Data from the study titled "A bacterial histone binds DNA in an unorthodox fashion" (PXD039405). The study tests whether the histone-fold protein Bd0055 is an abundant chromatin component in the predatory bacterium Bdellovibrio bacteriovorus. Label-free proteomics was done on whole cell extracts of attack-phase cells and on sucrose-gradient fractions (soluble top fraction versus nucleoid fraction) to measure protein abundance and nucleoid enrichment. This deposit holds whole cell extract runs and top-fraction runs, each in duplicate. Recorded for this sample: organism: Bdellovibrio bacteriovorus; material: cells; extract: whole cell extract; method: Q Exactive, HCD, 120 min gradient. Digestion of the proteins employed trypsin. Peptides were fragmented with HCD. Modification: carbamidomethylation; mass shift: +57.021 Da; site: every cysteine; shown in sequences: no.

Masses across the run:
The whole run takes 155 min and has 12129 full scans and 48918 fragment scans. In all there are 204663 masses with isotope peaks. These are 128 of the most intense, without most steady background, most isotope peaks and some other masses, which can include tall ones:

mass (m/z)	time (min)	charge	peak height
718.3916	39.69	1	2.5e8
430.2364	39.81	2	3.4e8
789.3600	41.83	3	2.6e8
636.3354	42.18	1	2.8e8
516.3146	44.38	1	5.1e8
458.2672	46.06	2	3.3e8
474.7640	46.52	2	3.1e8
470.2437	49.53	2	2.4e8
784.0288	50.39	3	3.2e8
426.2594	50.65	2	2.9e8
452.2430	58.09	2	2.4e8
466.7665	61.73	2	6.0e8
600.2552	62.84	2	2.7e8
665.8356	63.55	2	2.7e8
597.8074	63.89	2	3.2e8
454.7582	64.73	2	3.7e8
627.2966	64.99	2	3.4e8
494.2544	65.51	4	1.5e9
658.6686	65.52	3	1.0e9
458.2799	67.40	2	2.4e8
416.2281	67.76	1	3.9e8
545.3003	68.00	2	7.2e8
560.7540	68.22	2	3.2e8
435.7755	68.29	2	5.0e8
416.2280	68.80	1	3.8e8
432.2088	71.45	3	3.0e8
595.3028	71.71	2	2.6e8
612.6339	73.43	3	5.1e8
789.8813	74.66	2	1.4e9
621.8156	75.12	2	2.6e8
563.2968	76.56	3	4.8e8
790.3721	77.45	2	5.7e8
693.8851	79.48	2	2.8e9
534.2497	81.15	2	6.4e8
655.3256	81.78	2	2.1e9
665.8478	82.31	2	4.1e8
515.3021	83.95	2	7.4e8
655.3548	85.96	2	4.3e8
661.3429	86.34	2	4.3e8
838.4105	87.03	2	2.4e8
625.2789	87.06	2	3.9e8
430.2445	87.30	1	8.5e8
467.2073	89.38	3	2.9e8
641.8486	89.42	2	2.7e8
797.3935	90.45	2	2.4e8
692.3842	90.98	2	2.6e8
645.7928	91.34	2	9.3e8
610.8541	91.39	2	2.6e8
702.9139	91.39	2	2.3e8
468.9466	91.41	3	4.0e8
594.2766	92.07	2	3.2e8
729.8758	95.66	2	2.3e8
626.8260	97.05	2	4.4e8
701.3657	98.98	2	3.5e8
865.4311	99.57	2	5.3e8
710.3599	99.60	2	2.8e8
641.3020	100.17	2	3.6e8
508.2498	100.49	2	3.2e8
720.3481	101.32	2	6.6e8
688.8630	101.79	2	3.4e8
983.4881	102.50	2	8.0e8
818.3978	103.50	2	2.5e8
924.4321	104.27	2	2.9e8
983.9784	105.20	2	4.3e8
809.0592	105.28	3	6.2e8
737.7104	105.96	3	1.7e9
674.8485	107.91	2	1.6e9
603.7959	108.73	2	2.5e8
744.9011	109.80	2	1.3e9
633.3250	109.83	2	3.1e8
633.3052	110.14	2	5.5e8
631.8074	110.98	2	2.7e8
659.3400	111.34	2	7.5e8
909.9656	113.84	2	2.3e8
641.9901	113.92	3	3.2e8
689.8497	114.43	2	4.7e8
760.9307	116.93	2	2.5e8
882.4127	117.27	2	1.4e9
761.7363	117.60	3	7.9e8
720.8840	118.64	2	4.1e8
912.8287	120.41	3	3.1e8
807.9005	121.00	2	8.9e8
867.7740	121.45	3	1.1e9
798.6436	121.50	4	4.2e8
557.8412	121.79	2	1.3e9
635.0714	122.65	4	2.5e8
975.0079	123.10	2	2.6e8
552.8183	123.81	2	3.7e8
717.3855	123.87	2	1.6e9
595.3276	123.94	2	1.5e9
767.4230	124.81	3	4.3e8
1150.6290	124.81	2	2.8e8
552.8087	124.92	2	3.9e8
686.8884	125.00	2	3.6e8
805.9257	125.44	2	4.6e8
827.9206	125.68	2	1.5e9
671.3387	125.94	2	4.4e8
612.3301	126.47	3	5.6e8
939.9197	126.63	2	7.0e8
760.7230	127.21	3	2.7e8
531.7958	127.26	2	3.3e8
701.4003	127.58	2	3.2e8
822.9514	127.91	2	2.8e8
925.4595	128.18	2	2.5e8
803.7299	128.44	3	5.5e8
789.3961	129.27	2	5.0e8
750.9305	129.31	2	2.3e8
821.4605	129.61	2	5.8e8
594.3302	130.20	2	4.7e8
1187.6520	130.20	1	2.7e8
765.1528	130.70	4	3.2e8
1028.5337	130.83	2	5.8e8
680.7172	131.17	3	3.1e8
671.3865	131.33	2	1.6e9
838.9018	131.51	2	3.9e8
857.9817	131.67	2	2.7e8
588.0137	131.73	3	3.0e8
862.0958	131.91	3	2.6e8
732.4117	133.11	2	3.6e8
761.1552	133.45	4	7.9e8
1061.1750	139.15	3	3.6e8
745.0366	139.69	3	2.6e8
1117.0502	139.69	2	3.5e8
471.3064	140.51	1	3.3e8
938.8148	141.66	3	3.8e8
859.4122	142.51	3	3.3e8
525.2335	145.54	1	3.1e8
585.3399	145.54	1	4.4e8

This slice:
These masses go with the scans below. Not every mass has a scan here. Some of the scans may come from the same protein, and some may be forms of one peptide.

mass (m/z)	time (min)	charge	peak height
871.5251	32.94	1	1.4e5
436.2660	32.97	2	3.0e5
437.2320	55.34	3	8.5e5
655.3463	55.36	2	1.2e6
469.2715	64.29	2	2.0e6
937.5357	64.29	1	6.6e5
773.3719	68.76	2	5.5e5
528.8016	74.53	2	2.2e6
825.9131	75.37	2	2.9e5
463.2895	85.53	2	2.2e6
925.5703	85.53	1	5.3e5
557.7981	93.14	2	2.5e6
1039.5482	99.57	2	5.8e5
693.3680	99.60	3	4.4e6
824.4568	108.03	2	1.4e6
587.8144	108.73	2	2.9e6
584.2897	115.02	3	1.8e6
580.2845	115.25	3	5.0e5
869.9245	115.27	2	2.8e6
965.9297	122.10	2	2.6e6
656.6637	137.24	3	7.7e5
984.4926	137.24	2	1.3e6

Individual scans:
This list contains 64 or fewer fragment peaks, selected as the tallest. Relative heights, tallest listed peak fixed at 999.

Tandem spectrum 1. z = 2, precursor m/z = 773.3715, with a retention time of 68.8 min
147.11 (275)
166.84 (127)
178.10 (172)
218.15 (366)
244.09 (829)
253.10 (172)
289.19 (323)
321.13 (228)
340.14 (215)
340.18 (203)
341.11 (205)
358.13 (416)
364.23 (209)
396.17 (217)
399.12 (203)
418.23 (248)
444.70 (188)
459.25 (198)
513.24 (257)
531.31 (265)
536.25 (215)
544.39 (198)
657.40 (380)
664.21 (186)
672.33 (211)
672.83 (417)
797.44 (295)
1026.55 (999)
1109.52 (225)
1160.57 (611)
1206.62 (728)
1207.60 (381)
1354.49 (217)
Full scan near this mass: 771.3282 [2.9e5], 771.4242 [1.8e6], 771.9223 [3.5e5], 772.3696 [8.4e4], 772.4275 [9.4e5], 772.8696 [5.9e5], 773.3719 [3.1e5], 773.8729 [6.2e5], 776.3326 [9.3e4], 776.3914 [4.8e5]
Suggested sequence: NSHGFIENDLEAAK with an M+1 precursor
Posterior probability: 99%
Fragment assignments: y1+ (147.11), y2+ (218.15), y3+ (289.19), b3-H2O+ (321.13), b4+ (396.17), y4+ (418.23), y5+ (531.31), y12++ (672.33), y12++ 13C (672.83)

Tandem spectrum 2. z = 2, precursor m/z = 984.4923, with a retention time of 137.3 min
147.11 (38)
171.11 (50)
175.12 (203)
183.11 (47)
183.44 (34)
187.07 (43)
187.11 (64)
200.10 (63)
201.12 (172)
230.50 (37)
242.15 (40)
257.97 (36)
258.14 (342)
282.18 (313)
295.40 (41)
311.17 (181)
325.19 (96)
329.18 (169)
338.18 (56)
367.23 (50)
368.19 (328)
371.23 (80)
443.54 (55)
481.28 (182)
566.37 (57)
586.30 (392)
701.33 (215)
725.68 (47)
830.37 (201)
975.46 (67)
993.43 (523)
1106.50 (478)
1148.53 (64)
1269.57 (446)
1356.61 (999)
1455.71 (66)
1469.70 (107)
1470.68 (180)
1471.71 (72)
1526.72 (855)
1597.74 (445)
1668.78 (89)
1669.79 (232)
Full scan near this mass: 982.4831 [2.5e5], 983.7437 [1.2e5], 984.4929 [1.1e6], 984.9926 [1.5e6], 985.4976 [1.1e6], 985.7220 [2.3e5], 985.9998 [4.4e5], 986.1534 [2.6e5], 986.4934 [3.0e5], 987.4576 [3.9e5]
Suggested sequence: ISVAAGLSYLYEDFTYR
Posterior probability: 99%
Fragment assignments: internal-VA (171.11), y1+ (175.12), b2-H2O+ (183.11), internal-SV (187.11), internal-AAG (200.10), b2+ (201.12), internal-VAA (242.15), internal-SVA (258.14), b3-H2O+ (282.18), internal-SVAA (329.18), y2+ (338.18), b4+ (371.23), b6-H2O+ (481.28), y4+ (586.30), y5+ (701.33), y6+ (830.37), y7+ (993.43), y8+ (1106.50), y9+ (1269.57), y10+ (1356.61), y11+ (1469.70), y12+ (1526.72), y13+ (1597.74), y14+ (1668.78)

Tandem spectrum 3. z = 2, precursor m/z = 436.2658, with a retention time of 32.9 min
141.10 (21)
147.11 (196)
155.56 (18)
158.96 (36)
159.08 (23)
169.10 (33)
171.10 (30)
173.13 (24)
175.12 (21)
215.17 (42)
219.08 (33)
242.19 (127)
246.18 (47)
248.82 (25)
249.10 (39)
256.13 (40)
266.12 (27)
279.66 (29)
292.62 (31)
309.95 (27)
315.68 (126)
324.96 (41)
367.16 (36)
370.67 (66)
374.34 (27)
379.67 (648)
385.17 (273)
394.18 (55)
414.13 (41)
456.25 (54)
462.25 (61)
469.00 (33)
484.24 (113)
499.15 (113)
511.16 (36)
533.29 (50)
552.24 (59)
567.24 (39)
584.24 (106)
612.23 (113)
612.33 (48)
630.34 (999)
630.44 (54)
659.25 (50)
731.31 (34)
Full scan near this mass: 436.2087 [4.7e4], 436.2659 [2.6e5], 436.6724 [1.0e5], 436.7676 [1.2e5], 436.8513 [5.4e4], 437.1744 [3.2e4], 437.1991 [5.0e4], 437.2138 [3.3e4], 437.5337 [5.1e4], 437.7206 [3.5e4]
Suggested sequence: LKPASEVK
Posterior probability: 99%
Fragment assignments: y1+ (147.11), b2+ (242.19), y2+ (246.18), internal-PAS (256.13), y6++ (315.68), internal-PASE (385.17), y4+ (462.25), internal-PASEV (484.24), y5+ (533.29), y6-H2O+ (612.33), y6+ (630.34)

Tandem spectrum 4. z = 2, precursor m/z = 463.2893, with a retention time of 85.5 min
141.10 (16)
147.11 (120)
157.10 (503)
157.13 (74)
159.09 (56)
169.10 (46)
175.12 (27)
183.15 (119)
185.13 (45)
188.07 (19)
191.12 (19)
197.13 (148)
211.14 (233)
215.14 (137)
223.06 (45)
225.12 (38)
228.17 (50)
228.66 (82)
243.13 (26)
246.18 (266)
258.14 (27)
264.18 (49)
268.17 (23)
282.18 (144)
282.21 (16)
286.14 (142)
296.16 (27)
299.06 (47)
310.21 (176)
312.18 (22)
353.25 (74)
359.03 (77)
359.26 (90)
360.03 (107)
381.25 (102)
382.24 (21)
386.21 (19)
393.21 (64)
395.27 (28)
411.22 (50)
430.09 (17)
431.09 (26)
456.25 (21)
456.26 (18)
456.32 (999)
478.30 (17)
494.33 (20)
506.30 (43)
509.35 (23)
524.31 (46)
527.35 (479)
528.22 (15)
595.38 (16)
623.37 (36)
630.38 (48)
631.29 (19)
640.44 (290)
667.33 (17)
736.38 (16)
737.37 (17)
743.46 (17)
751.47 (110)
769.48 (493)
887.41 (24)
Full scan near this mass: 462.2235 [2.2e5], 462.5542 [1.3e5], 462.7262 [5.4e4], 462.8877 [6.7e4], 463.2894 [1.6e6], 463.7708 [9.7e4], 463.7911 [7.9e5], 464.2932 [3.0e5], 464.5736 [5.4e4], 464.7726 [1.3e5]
Suggested sequence: GVEIAPLVK
Posterior probability: 99%
Fragment assignments: internal-AP-CO (141.10), y1+ (147.11), b2+ (157.10), internal-IA-CO (157.13), internal-AP (169.10), internal-PL-CO (183.15), internal-IA (185.13), internal-PL (211.14), internal-EI-CO (215.14), internal-EI-H2O (225.12), y2-H2O+ (228.17), y4++ (228.66), internal-EI (243.13), y2+ (246.18), a3+ (258.14), y5++ (264.18), internal-IAP (282.18), b3+ (286.14), internal-PLV (310.21), y3+ (359.26), internal-APLV (381.25), internal-IAPL (395.27), internal-EIAP (411.22), y4+ (456.32), y5+ (527.35), y6+ (640.44), y7-H2O+ (751.47), y7+ (769.48)

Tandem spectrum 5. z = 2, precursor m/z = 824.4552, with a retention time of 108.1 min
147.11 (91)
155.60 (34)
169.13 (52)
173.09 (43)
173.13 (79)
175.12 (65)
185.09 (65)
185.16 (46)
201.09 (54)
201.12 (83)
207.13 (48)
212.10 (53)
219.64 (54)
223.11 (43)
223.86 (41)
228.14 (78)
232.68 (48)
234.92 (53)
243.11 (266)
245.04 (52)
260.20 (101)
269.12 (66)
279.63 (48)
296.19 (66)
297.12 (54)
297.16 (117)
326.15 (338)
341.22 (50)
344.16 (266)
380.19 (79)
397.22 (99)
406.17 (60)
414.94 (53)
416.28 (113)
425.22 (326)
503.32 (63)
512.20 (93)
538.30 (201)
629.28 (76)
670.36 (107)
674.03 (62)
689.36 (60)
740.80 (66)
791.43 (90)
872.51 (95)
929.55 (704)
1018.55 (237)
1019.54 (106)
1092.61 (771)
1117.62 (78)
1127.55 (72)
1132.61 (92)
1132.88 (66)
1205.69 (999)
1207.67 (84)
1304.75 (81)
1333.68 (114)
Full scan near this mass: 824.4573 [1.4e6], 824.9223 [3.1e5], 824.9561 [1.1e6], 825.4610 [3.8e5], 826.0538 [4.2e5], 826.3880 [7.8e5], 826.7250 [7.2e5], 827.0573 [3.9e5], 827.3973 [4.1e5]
Suggested sequence: GGQTVLYGGQALSGVIK
Posterior probability: 99%
Fragment assignments: y1+ (147.11), internal-TV-CO (173.13), internal-TV (201.12), b3+ (243.11), y2+ (260.20), b4-H2O+ (326.15), b4+ (344.16), internal-YGGQ (406.17), y4+ (416.28), b5-H2O+ (425.22), y5+ (503.32), b6-H2O+ (538.30), y9+ (872.51), y10+ (929.55), y11+ (1092.61), y12+ (1205.69), y13+ (1304.75)

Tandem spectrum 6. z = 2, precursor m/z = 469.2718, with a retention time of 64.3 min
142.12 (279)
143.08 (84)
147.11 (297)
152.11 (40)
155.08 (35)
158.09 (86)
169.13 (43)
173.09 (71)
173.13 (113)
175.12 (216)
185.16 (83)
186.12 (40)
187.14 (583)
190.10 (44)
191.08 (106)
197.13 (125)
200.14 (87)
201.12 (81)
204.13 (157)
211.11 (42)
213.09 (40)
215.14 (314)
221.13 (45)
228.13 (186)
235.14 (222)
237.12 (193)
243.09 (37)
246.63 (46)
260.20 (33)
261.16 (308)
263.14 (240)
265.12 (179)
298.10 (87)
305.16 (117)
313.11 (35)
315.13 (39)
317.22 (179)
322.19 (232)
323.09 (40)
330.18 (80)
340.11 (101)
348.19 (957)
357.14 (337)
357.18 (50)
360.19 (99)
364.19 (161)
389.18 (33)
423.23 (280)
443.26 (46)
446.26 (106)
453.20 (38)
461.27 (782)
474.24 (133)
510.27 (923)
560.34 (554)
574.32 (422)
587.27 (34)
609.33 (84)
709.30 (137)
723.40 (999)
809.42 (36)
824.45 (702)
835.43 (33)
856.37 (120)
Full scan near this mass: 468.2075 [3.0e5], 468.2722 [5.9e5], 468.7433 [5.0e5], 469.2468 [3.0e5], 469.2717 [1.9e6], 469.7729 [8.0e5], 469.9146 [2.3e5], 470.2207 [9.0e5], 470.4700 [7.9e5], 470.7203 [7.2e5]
Suggested sequence: ITYVISGGK
Posterior probability: 99%
Fragment assignments: y1+ (147.11), internal-IS-CO (173.13), y2-H2O+ (186.12), a2+ (187.14), b2-H2O+ (197.13), internal-IS (201.12), y2+ (204.13), b2+ (215.14), internal-YV-CO (235.14), internal-TY-CO (237.12), y3+ (261.16), internal-YV (263.14), internal-TY (265.12), y4-H2O+ (330.18), y4+ (348.19), b3-H2O+ (360.19), internal-TYV (364.19), y5-H2O+ (443.26), y5+ (461.27), y6+ (560.34), y7+ (723.40), y8+ (824.45)

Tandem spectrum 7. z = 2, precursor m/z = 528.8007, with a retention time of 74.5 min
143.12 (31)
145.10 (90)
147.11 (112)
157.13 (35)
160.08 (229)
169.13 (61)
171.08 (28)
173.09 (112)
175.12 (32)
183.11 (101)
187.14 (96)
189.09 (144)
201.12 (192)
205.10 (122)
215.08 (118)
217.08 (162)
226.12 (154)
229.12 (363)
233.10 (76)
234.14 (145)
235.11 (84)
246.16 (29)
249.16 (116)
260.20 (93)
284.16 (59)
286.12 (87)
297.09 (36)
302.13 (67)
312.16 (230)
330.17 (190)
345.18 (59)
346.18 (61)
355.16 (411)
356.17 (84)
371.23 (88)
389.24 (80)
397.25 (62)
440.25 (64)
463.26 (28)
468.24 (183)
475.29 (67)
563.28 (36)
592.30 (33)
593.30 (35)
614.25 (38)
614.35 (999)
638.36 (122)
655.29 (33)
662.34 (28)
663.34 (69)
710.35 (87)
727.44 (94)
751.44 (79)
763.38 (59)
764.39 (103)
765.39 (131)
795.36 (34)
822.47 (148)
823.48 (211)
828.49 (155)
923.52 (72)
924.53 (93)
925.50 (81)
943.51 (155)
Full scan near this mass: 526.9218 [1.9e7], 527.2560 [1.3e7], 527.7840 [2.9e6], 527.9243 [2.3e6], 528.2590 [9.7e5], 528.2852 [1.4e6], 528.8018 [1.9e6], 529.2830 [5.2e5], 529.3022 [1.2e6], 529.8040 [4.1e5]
Suggested sequence: IDTIPQEIK
Posterior probability: 99%
Fragment assignments: y1+ (147.11), a2+ (201.12), b2+ (229.12), y2+ (260.20), b3-H2O+ (312.16), b3+ (330.17), internal-PQE (355.16), y3-H2O+ (371.23), y3+ (389.24), internal-TIPQ (440.25), internal-IPQE (468.24), y5+ (614.35), y6+ (727.44), y7+ (828.49), y8-H2O+ (925.50), y8+ (943.51)

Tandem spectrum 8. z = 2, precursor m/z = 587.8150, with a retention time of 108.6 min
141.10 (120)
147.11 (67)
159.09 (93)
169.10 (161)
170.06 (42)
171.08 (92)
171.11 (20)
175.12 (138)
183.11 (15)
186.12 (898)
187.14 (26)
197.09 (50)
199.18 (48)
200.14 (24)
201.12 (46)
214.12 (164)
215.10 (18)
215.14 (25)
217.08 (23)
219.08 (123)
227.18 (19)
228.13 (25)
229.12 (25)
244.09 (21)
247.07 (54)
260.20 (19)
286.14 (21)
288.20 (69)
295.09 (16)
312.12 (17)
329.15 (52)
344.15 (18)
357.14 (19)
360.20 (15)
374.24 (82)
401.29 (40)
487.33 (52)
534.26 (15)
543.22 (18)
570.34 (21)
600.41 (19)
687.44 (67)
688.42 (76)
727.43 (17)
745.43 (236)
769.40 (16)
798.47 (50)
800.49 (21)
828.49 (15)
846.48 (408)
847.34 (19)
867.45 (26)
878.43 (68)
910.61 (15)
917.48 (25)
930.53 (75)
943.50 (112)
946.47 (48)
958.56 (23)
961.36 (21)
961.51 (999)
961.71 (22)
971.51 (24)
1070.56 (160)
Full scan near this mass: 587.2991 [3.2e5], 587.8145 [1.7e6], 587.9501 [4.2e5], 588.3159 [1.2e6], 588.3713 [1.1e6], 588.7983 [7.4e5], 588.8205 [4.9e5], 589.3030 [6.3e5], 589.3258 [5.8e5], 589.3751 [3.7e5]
Suggested sequence: NVDTGTWLLR
Posterior probability: 99%
Fragment assignments: imm(W) (159.09), y1+ (175.12), a2+ (186.12), b2-NH3+ (197.09), internal-LL-CO (199.18), b2+ (214.12), internal-VD (215.10), internal-DT (217.08), internal-LL (227.18), y2+ (288.20), b3-NH3+ (312.12), b3+ (329.15), y3+ (401.29), y4-NH3+ (570.34), y5+ (688.42), y6-H2O+ (727.43), y6+ (745.43), y7+ (846.48), y8-H2O+ (943.50), y8+ (961.51)
Probably mixed in: DMDQSLINLK, charge 2, m/z 588.80; its peaks: y1+ (147.11), b2+ (247.07), y2+ (260.20), y3+ (374.24), y4+ (487.33), y5+ (600.41), y6+ (687.44), y8+ (930.53)

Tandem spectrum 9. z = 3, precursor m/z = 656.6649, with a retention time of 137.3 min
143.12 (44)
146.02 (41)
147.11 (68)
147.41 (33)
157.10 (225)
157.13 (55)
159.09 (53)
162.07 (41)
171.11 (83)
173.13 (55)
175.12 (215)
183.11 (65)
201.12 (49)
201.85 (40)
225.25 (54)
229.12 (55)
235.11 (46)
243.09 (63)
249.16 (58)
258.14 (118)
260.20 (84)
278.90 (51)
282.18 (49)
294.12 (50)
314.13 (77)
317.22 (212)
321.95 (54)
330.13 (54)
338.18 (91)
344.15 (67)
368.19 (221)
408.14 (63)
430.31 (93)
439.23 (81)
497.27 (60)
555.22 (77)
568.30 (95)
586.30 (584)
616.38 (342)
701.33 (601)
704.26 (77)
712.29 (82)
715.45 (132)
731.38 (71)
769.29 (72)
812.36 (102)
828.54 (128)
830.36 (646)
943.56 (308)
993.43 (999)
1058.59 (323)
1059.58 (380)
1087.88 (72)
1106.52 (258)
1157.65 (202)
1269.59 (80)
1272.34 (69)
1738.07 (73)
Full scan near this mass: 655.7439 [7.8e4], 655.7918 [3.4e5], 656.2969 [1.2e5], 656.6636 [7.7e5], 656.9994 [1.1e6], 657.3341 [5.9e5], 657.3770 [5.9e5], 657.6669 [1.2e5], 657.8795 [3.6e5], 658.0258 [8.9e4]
The same neutral mass as scan 2, at another charge and at about the same time. Recurring here: scan 2's y1+, y2+, y4+, y5+, y6+, y7+, y8+ and y9+.
Suggested sequence: ISVAAGLSYLYEDFTYR
Posterior probability: 99%
Fragment assignments: internal-VA-CO (143.12), internal-VA (171.11), a2+ (173.13), y1+ (175.12), b2-H2O+ (183.11), b2+ (201.12), internal-SVA (258.14), b3-H2O+ (282.18), y2+ (338.18), internal-YED (408.14), y3+ (439.23), y4-H2O+ (568.30), y4+ (586.30), y5+ (701.33), y6-H2O+ (812.36), y6+ (830.36), y7+ (993.43), y8+ (1106.52), y9+ (1269.59)
Probably mixed in: GVVDDLVWLGLK, charge 2, m/z 657.38; its peaks: y1+ (147.11), b2+ (157.10), y2+ (260.20), y3+ (317.22), y4+ (430.31), y5+ (616.38), y6+ (715.45), y7+ (828.54), y8+ (943.56), y9+ (1058.59), y10+ (1157.65)

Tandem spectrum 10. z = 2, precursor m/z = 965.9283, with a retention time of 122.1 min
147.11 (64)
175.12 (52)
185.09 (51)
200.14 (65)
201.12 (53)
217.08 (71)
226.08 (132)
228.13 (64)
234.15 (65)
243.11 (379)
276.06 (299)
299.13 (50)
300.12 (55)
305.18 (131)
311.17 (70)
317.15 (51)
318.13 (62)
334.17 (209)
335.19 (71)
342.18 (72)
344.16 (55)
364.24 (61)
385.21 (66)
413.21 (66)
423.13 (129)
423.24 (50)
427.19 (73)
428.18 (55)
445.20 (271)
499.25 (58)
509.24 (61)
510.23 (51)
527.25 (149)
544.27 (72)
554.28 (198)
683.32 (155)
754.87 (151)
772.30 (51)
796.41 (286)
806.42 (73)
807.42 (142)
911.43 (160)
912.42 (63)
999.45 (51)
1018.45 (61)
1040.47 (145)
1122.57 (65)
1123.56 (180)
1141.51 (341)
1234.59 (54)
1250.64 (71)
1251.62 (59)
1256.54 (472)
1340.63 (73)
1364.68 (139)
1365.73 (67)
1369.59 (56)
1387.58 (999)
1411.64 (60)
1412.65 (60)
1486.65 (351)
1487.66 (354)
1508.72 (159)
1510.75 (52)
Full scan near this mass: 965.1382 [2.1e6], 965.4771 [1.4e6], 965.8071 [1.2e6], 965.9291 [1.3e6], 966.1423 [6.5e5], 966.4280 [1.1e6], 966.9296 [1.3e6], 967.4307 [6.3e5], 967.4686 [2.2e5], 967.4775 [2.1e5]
Suggested sequence: TTNQVMDTEDLEMFTR
Posterior probability: 99%
Fragment assignments: y1+ (175.12), b2-H2O+ (185.09), internal-QV-CO (200.14), internal-DT (217.08), internal-QV (228.13), internal-NQ (243.11), b3-H2O+ (299.13), b3-NH3+ (300.12), b3+ (317.15), internal-NQV (342.18), internal-TNQ (344.16), y3+ (423.24), b4-H2O+ (427.19), b4-NH3+ (428.18), b4+ (445.20), b5-NH3+ (527.25), b5+ (544.27), y4+ (554.28), y5+ (683.32), y6+ (796.41), y7+ (911.43), y8+ (1040.47), y9+ (1141.51), y10+ (1256.54), y11-H2O+ (1369.59), y11+ (1387.58), y12+ (1486.65)

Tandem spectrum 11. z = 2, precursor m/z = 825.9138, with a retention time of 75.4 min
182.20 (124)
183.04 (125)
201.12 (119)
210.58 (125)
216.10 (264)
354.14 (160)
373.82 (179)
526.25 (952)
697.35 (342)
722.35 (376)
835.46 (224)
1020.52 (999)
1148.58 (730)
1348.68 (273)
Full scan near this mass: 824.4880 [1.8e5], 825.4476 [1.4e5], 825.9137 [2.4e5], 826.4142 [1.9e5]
Suggested sequence: SQSSLQGQIGTQNFR
Posterior probability: 65%
Next best: SQSSLQGQLGTQNFR (confidence 25%)
The I/L forms fit the peaks equally well.
Fragment assignments (top candidate): internal-SL (201.12), b2+ (216.10), y6+ (722.35), y9+ (1020.52), y10+ (1148.58), y12+ (1348.68)

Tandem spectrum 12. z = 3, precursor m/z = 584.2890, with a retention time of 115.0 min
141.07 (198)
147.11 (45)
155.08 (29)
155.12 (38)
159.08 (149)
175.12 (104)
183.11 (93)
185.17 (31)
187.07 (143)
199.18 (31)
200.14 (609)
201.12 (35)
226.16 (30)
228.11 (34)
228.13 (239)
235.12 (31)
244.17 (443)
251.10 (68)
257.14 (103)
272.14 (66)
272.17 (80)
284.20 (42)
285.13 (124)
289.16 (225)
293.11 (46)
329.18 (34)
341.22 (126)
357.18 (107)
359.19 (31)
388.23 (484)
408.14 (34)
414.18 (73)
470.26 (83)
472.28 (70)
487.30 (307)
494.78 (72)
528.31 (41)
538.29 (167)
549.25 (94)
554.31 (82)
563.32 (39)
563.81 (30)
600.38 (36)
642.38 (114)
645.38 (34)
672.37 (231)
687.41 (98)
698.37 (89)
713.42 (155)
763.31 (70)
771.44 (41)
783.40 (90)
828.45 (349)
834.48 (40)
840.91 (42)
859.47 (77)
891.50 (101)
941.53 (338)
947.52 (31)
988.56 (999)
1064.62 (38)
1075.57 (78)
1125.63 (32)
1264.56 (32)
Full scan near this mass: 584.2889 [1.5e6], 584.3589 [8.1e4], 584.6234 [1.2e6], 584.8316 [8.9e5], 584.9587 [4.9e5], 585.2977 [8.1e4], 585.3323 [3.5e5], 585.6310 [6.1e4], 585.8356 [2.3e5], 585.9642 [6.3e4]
Suggested sequence: ADYEFHPGFSLVVGGR
Posterior probability: 99%
Fragment assignments: a2+ (159.08), y1+ (175.12), b2+ (187.07), y3-NH3+ (272.14), y3+ (289.16), y4+ (388.23), internal-DYE (408.14), internal-EFH (414.18), y5+ (487.30), y10++ (494.78), y11-H2O++ (554.31), y11++ (563.32), y6+ (600.38), y7+ (687.41), b6+ (763.31), y8+ (834.48), y9+ (891.50), y10+ (988.56), b11+ (1264.56)
Probably mixed in: NLIDAGILDPK, charge 2, m/z 584.83; its peaks: y1+ (147.11), b2+ (228.13), y2+ (244.17), b3+ (341.22), y3+ (359.19), y4+ (472.28), y6+ (642.38), y7+ (713.42), y8+ (828.45), y9+ (941.53)

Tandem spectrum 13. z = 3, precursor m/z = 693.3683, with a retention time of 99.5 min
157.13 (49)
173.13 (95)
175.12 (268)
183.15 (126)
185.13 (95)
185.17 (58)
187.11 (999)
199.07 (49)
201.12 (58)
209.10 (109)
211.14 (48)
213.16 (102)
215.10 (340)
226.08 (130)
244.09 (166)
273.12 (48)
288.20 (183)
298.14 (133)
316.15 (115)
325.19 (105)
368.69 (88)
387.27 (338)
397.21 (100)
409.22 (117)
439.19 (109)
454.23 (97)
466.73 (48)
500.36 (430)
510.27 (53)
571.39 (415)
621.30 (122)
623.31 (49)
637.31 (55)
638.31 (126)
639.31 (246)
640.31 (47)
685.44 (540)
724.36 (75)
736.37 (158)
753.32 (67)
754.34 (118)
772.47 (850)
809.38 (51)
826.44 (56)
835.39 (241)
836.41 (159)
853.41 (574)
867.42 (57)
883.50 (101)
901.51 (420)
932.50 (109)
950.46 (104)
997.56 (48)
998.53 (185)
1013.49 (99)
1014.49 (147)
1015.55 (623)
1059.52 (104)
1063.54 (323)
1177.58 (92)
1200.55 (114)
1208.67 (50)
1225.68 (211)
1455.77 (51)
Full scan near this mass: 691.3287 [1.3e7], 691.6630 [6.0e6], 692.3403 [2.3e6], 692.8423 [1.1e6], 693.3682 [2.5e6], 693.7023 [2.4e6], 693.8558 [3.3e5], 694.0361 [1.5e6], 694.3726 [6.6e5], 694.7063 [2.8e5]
Suggested sequence: DVTVAHTEPLNESNALVLR
Posterior probability: 99%
Fragment assignments: internal-AL-CO (157.13), internal-VT-CO (173.13), y1+ (175.12), internal-PL-CO (183.15), internal-AL (185.13), internal-LV-CO (185.17), a2+ (187.11), internal-VT (201.12), internal-AH (209.10), internal-PL (211.14), internal-LV (213.16), b2+ (215.10), internal-NE-H2O (226.08), internal-NE (244.09), internal-SNA (273.12), y2+ (288.20), b3-H2O+ (298.14), b3+ (316.15), internal-PLN (325.19), y3+ (387.27), b4-H2O+ (397.21), internal-TVAH (409.22), internal-AHTE (439.19), internal-EPLN (454.23), b9-H2O++ (466.73), y4+ (500.36), y5+ (571.39), b6+ (623.31), y6+ (685.44), b7+ (724.36), y7+ (772.47), b8-H2O+ (835.39), b8+ (853.41), y8-H2O+ (883.50), y8+ (901.51), y17++ (932.50), b9+ (950.46), y9-NH3+ (998.53), y9+ (1015.55), b10+ (1063.54), b11+ (1177.58), y11-NH3+ (1208.67), y11+ (1225.68), y13+ (1455.77)

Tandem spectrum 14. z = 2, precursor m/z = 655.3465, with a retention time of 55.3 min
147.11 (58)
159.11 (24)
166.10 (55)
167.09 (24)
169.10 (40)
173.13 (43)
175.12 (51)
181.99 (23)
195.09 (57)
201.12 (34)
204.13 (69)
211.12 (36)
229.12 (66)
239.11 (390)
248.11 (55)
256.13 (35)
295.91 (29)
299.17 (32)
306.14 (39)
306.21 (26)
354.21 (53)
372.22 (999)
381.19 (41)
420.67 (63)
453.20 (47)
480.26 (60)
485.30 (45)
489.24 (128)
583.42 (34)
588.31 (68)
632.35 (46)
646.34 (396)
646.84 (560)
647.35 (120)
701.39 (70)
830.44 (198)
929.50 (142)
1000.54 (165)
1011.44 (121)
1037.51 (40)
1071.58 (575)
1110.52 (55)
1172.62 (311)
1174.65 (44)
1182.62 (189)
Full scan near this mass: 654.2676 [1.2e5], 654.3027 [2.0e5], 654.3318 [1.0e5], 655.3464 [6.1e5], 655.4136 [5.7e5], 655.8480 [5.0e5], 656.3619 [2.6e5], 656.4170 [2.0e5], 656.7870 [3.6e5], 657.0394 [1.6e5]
Suggested sequence: HTAAVELVGAGER
Posterior probability: 99%
Fragment assignments: y1+ (175.12), internal-VE-CO (201.12), a2+ (211.12), internal-VE (229.12), b2+ (239.11), b4+ (381.19), b5+ (480.26), y5+ (489.24), y6+ (588.31), prec-H2O++ (646.34), prec-H2O++ 13C (646.84), y7+ (701.39), y8+ (830.44), y9+ (929.50), y10+ (1000.54), y11+ (1071.58), y12+ (1172.62)

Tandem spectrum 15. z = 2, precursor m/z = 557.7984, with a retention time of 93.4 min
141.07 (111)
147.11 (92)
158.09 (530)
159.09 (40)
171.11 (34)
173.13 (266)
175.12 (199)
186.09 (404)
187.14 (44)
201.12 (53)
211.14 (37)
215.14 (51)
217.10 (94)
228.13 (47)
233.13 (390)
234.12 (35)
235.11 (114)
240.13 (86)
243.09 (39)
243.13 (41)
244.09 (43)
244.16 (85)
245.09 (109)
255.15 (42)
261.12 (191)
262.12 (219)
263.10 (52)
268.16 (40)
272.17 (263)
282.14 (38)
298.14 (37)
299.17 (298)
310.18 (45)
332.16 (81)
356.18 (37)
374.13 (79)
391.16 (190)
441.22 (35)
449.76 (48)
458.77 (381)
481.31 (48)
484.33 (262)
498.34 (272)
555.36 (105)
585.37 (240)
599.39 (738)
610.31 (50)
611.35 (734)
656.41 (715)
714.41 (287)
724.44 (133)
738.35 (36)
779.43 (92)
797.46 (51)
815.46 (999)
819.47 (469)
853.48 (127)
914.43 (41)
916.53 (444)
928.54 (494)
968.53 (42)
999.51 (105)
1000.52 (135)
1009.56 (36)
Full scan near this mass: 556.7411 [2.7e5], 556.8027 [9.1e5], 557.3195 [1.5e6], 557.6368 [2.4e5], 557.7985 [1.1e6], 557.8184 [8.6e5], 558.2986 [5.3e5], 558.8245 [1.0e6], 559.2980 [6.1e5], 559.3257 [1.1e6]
Suggested sequence: FNELPLEPR
Posterior probability: 99%
Fragment assignments: y1-NH3+ (158.09), y1-NH3+ 13C (159.09), y1+ (175.12), a2+ (234.12), b2-NH3+ (245.09), y2-NH3+ (255.15), b2+ (262.12), y2+ (272.17), b3-NH3+ (374.13), b3+ (391.16), y5+ (611.35), y6+ (724.44), y7+ (853.48)

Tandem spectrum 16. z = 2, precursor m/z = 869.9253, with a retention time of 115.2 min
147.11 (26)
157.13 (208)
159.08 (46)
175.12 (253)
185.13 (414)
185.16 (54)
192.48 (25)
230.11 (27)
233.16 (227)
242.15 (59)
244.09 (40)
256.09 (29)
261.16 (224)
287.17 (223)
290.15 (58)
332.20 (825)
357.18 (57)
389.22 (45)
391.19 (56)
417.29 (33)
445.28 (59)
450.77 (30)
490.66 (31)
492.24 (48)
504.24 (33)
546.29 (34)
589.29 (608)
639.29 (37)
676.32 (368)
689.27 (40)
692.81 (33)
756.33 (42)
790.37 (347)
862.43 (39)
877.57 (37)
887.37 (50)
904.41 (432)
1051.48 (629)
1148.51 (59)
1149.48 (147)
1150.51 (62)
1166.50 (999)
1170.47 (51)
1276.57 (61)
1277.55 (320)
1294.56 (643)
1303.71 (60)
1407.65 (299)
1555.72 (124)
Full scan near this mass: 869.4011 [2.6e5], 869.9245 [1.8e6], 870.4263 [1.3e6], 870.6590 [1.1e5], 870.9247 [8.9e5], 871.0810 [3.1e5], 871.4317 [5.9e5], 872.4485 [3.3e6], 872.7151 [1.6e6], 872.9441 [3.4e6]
Suggested sequence: ALFLQDFNNSPTTDR
Posterior probability: 99%
Fragment assignments: a2+ (157.13), y1+ (175.12), b2+ (185.13), internal-LF-CO (233.16), internal-LQ (242.15), internal-QD (244.09), internal-LF (261.16), y2+ (290.15), b3+ (332.20), internal-LQD (357.18), internal-FLQ (389.22), y3+ (391.19), a4+ (417.29), b4+ (445.28), y4+ (492.24), internal-FLQD (504.24), y5+ (589.29), y6+ (676.32), y7+ (790.37), y8+ (904.41), y9+ (1051.48), y10-NH3+ (1149.48), y10+ (1166.50), y11-NH3+ (1277.55), y11+ (1294.56), y12+ (1407.65)

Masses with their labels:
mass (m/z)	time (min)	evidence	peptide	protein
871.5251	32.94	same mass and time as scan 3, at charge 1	LKPASEVK	Putative disulphide-isomerase (Q6MNB8)
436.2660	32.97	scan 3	LKPASEVK	Putative disulphide-isomerase (Q6MNB8)
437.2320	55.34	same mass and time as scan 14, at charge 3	HTAAVELVGAGER	btuB
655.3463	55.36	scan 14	HTAAVELVGAGER	btuB
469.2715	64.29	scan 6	ITYVISGGK	Putative disulphide-isomerase (Q6MNB8)
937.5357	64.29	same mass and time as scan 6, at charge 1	ITYVISGGK	Putative disulphide-isomerase (Q6MNB8)
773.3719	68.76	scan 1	NSHGFIENDLEAAK with an M+1 precursor	Putative disulphide-isomerase (Q6MNB8)
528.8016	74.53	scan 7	IDTIPQEIK	btuB
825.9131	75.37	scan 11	SQSSLQGQIGTQNFR (I or L uncertain)	btuB
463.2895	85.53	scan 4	GVEIAPLVK	Putative disulphide-isomerase (Q6MNB8)
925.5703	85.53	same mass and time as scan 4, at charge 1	GVEIAPLVK	Putative disulphide-isomerase (Q6MNB8)
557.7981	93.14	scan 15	FNELPLEPR	btuB
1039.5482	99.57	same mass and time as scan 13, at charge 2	DVTVAHTEPLNESNALVLR	btuB
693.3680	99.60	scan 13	DVTVAHTEPLNESNALVLR	btuB
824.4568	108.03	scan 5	GGQTVLYGGQALSGVIK	btuB
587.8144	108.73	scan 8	NVDTGTWLLR	btuB
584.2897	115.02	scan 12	ADYEFHPGFSLVVGGR	btuB
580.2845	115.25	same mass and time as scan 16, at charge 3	ALFLQDFNNSPTTDR	btuB
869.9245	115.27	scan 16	ALFLQDFNNSPTTDR	btuB
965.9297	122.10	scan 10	TTNQVMDTEDLEMFTR	btuB
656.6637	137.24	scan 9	ISVAAGLSYLYEDFTYR	btuB
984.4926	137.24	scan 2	ISVAAGLSYLYEDFTYR	btuB

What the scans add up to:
- Scans 1, 3, 4 and 6: 4 peptides of Putative disulphide-isomerase (Bd1341, Q6MNB8). These scans cover residues 56-64, 100-116 and 135-148 of its 557 residues.
- Scans 2, 5, 7, 8, 9, 10, 11, 12, 13, 14, 15 and 16: 11 peptides of Outer membrane receptor for transport of vitamin B12, E colicins, and bacteriophage BF23 (btuB, Q6MHH3). These scans cover residues 124-183, 225-255, 265-273, 321-337, 357-372, 502-511 and 528-540 of its 610 residues.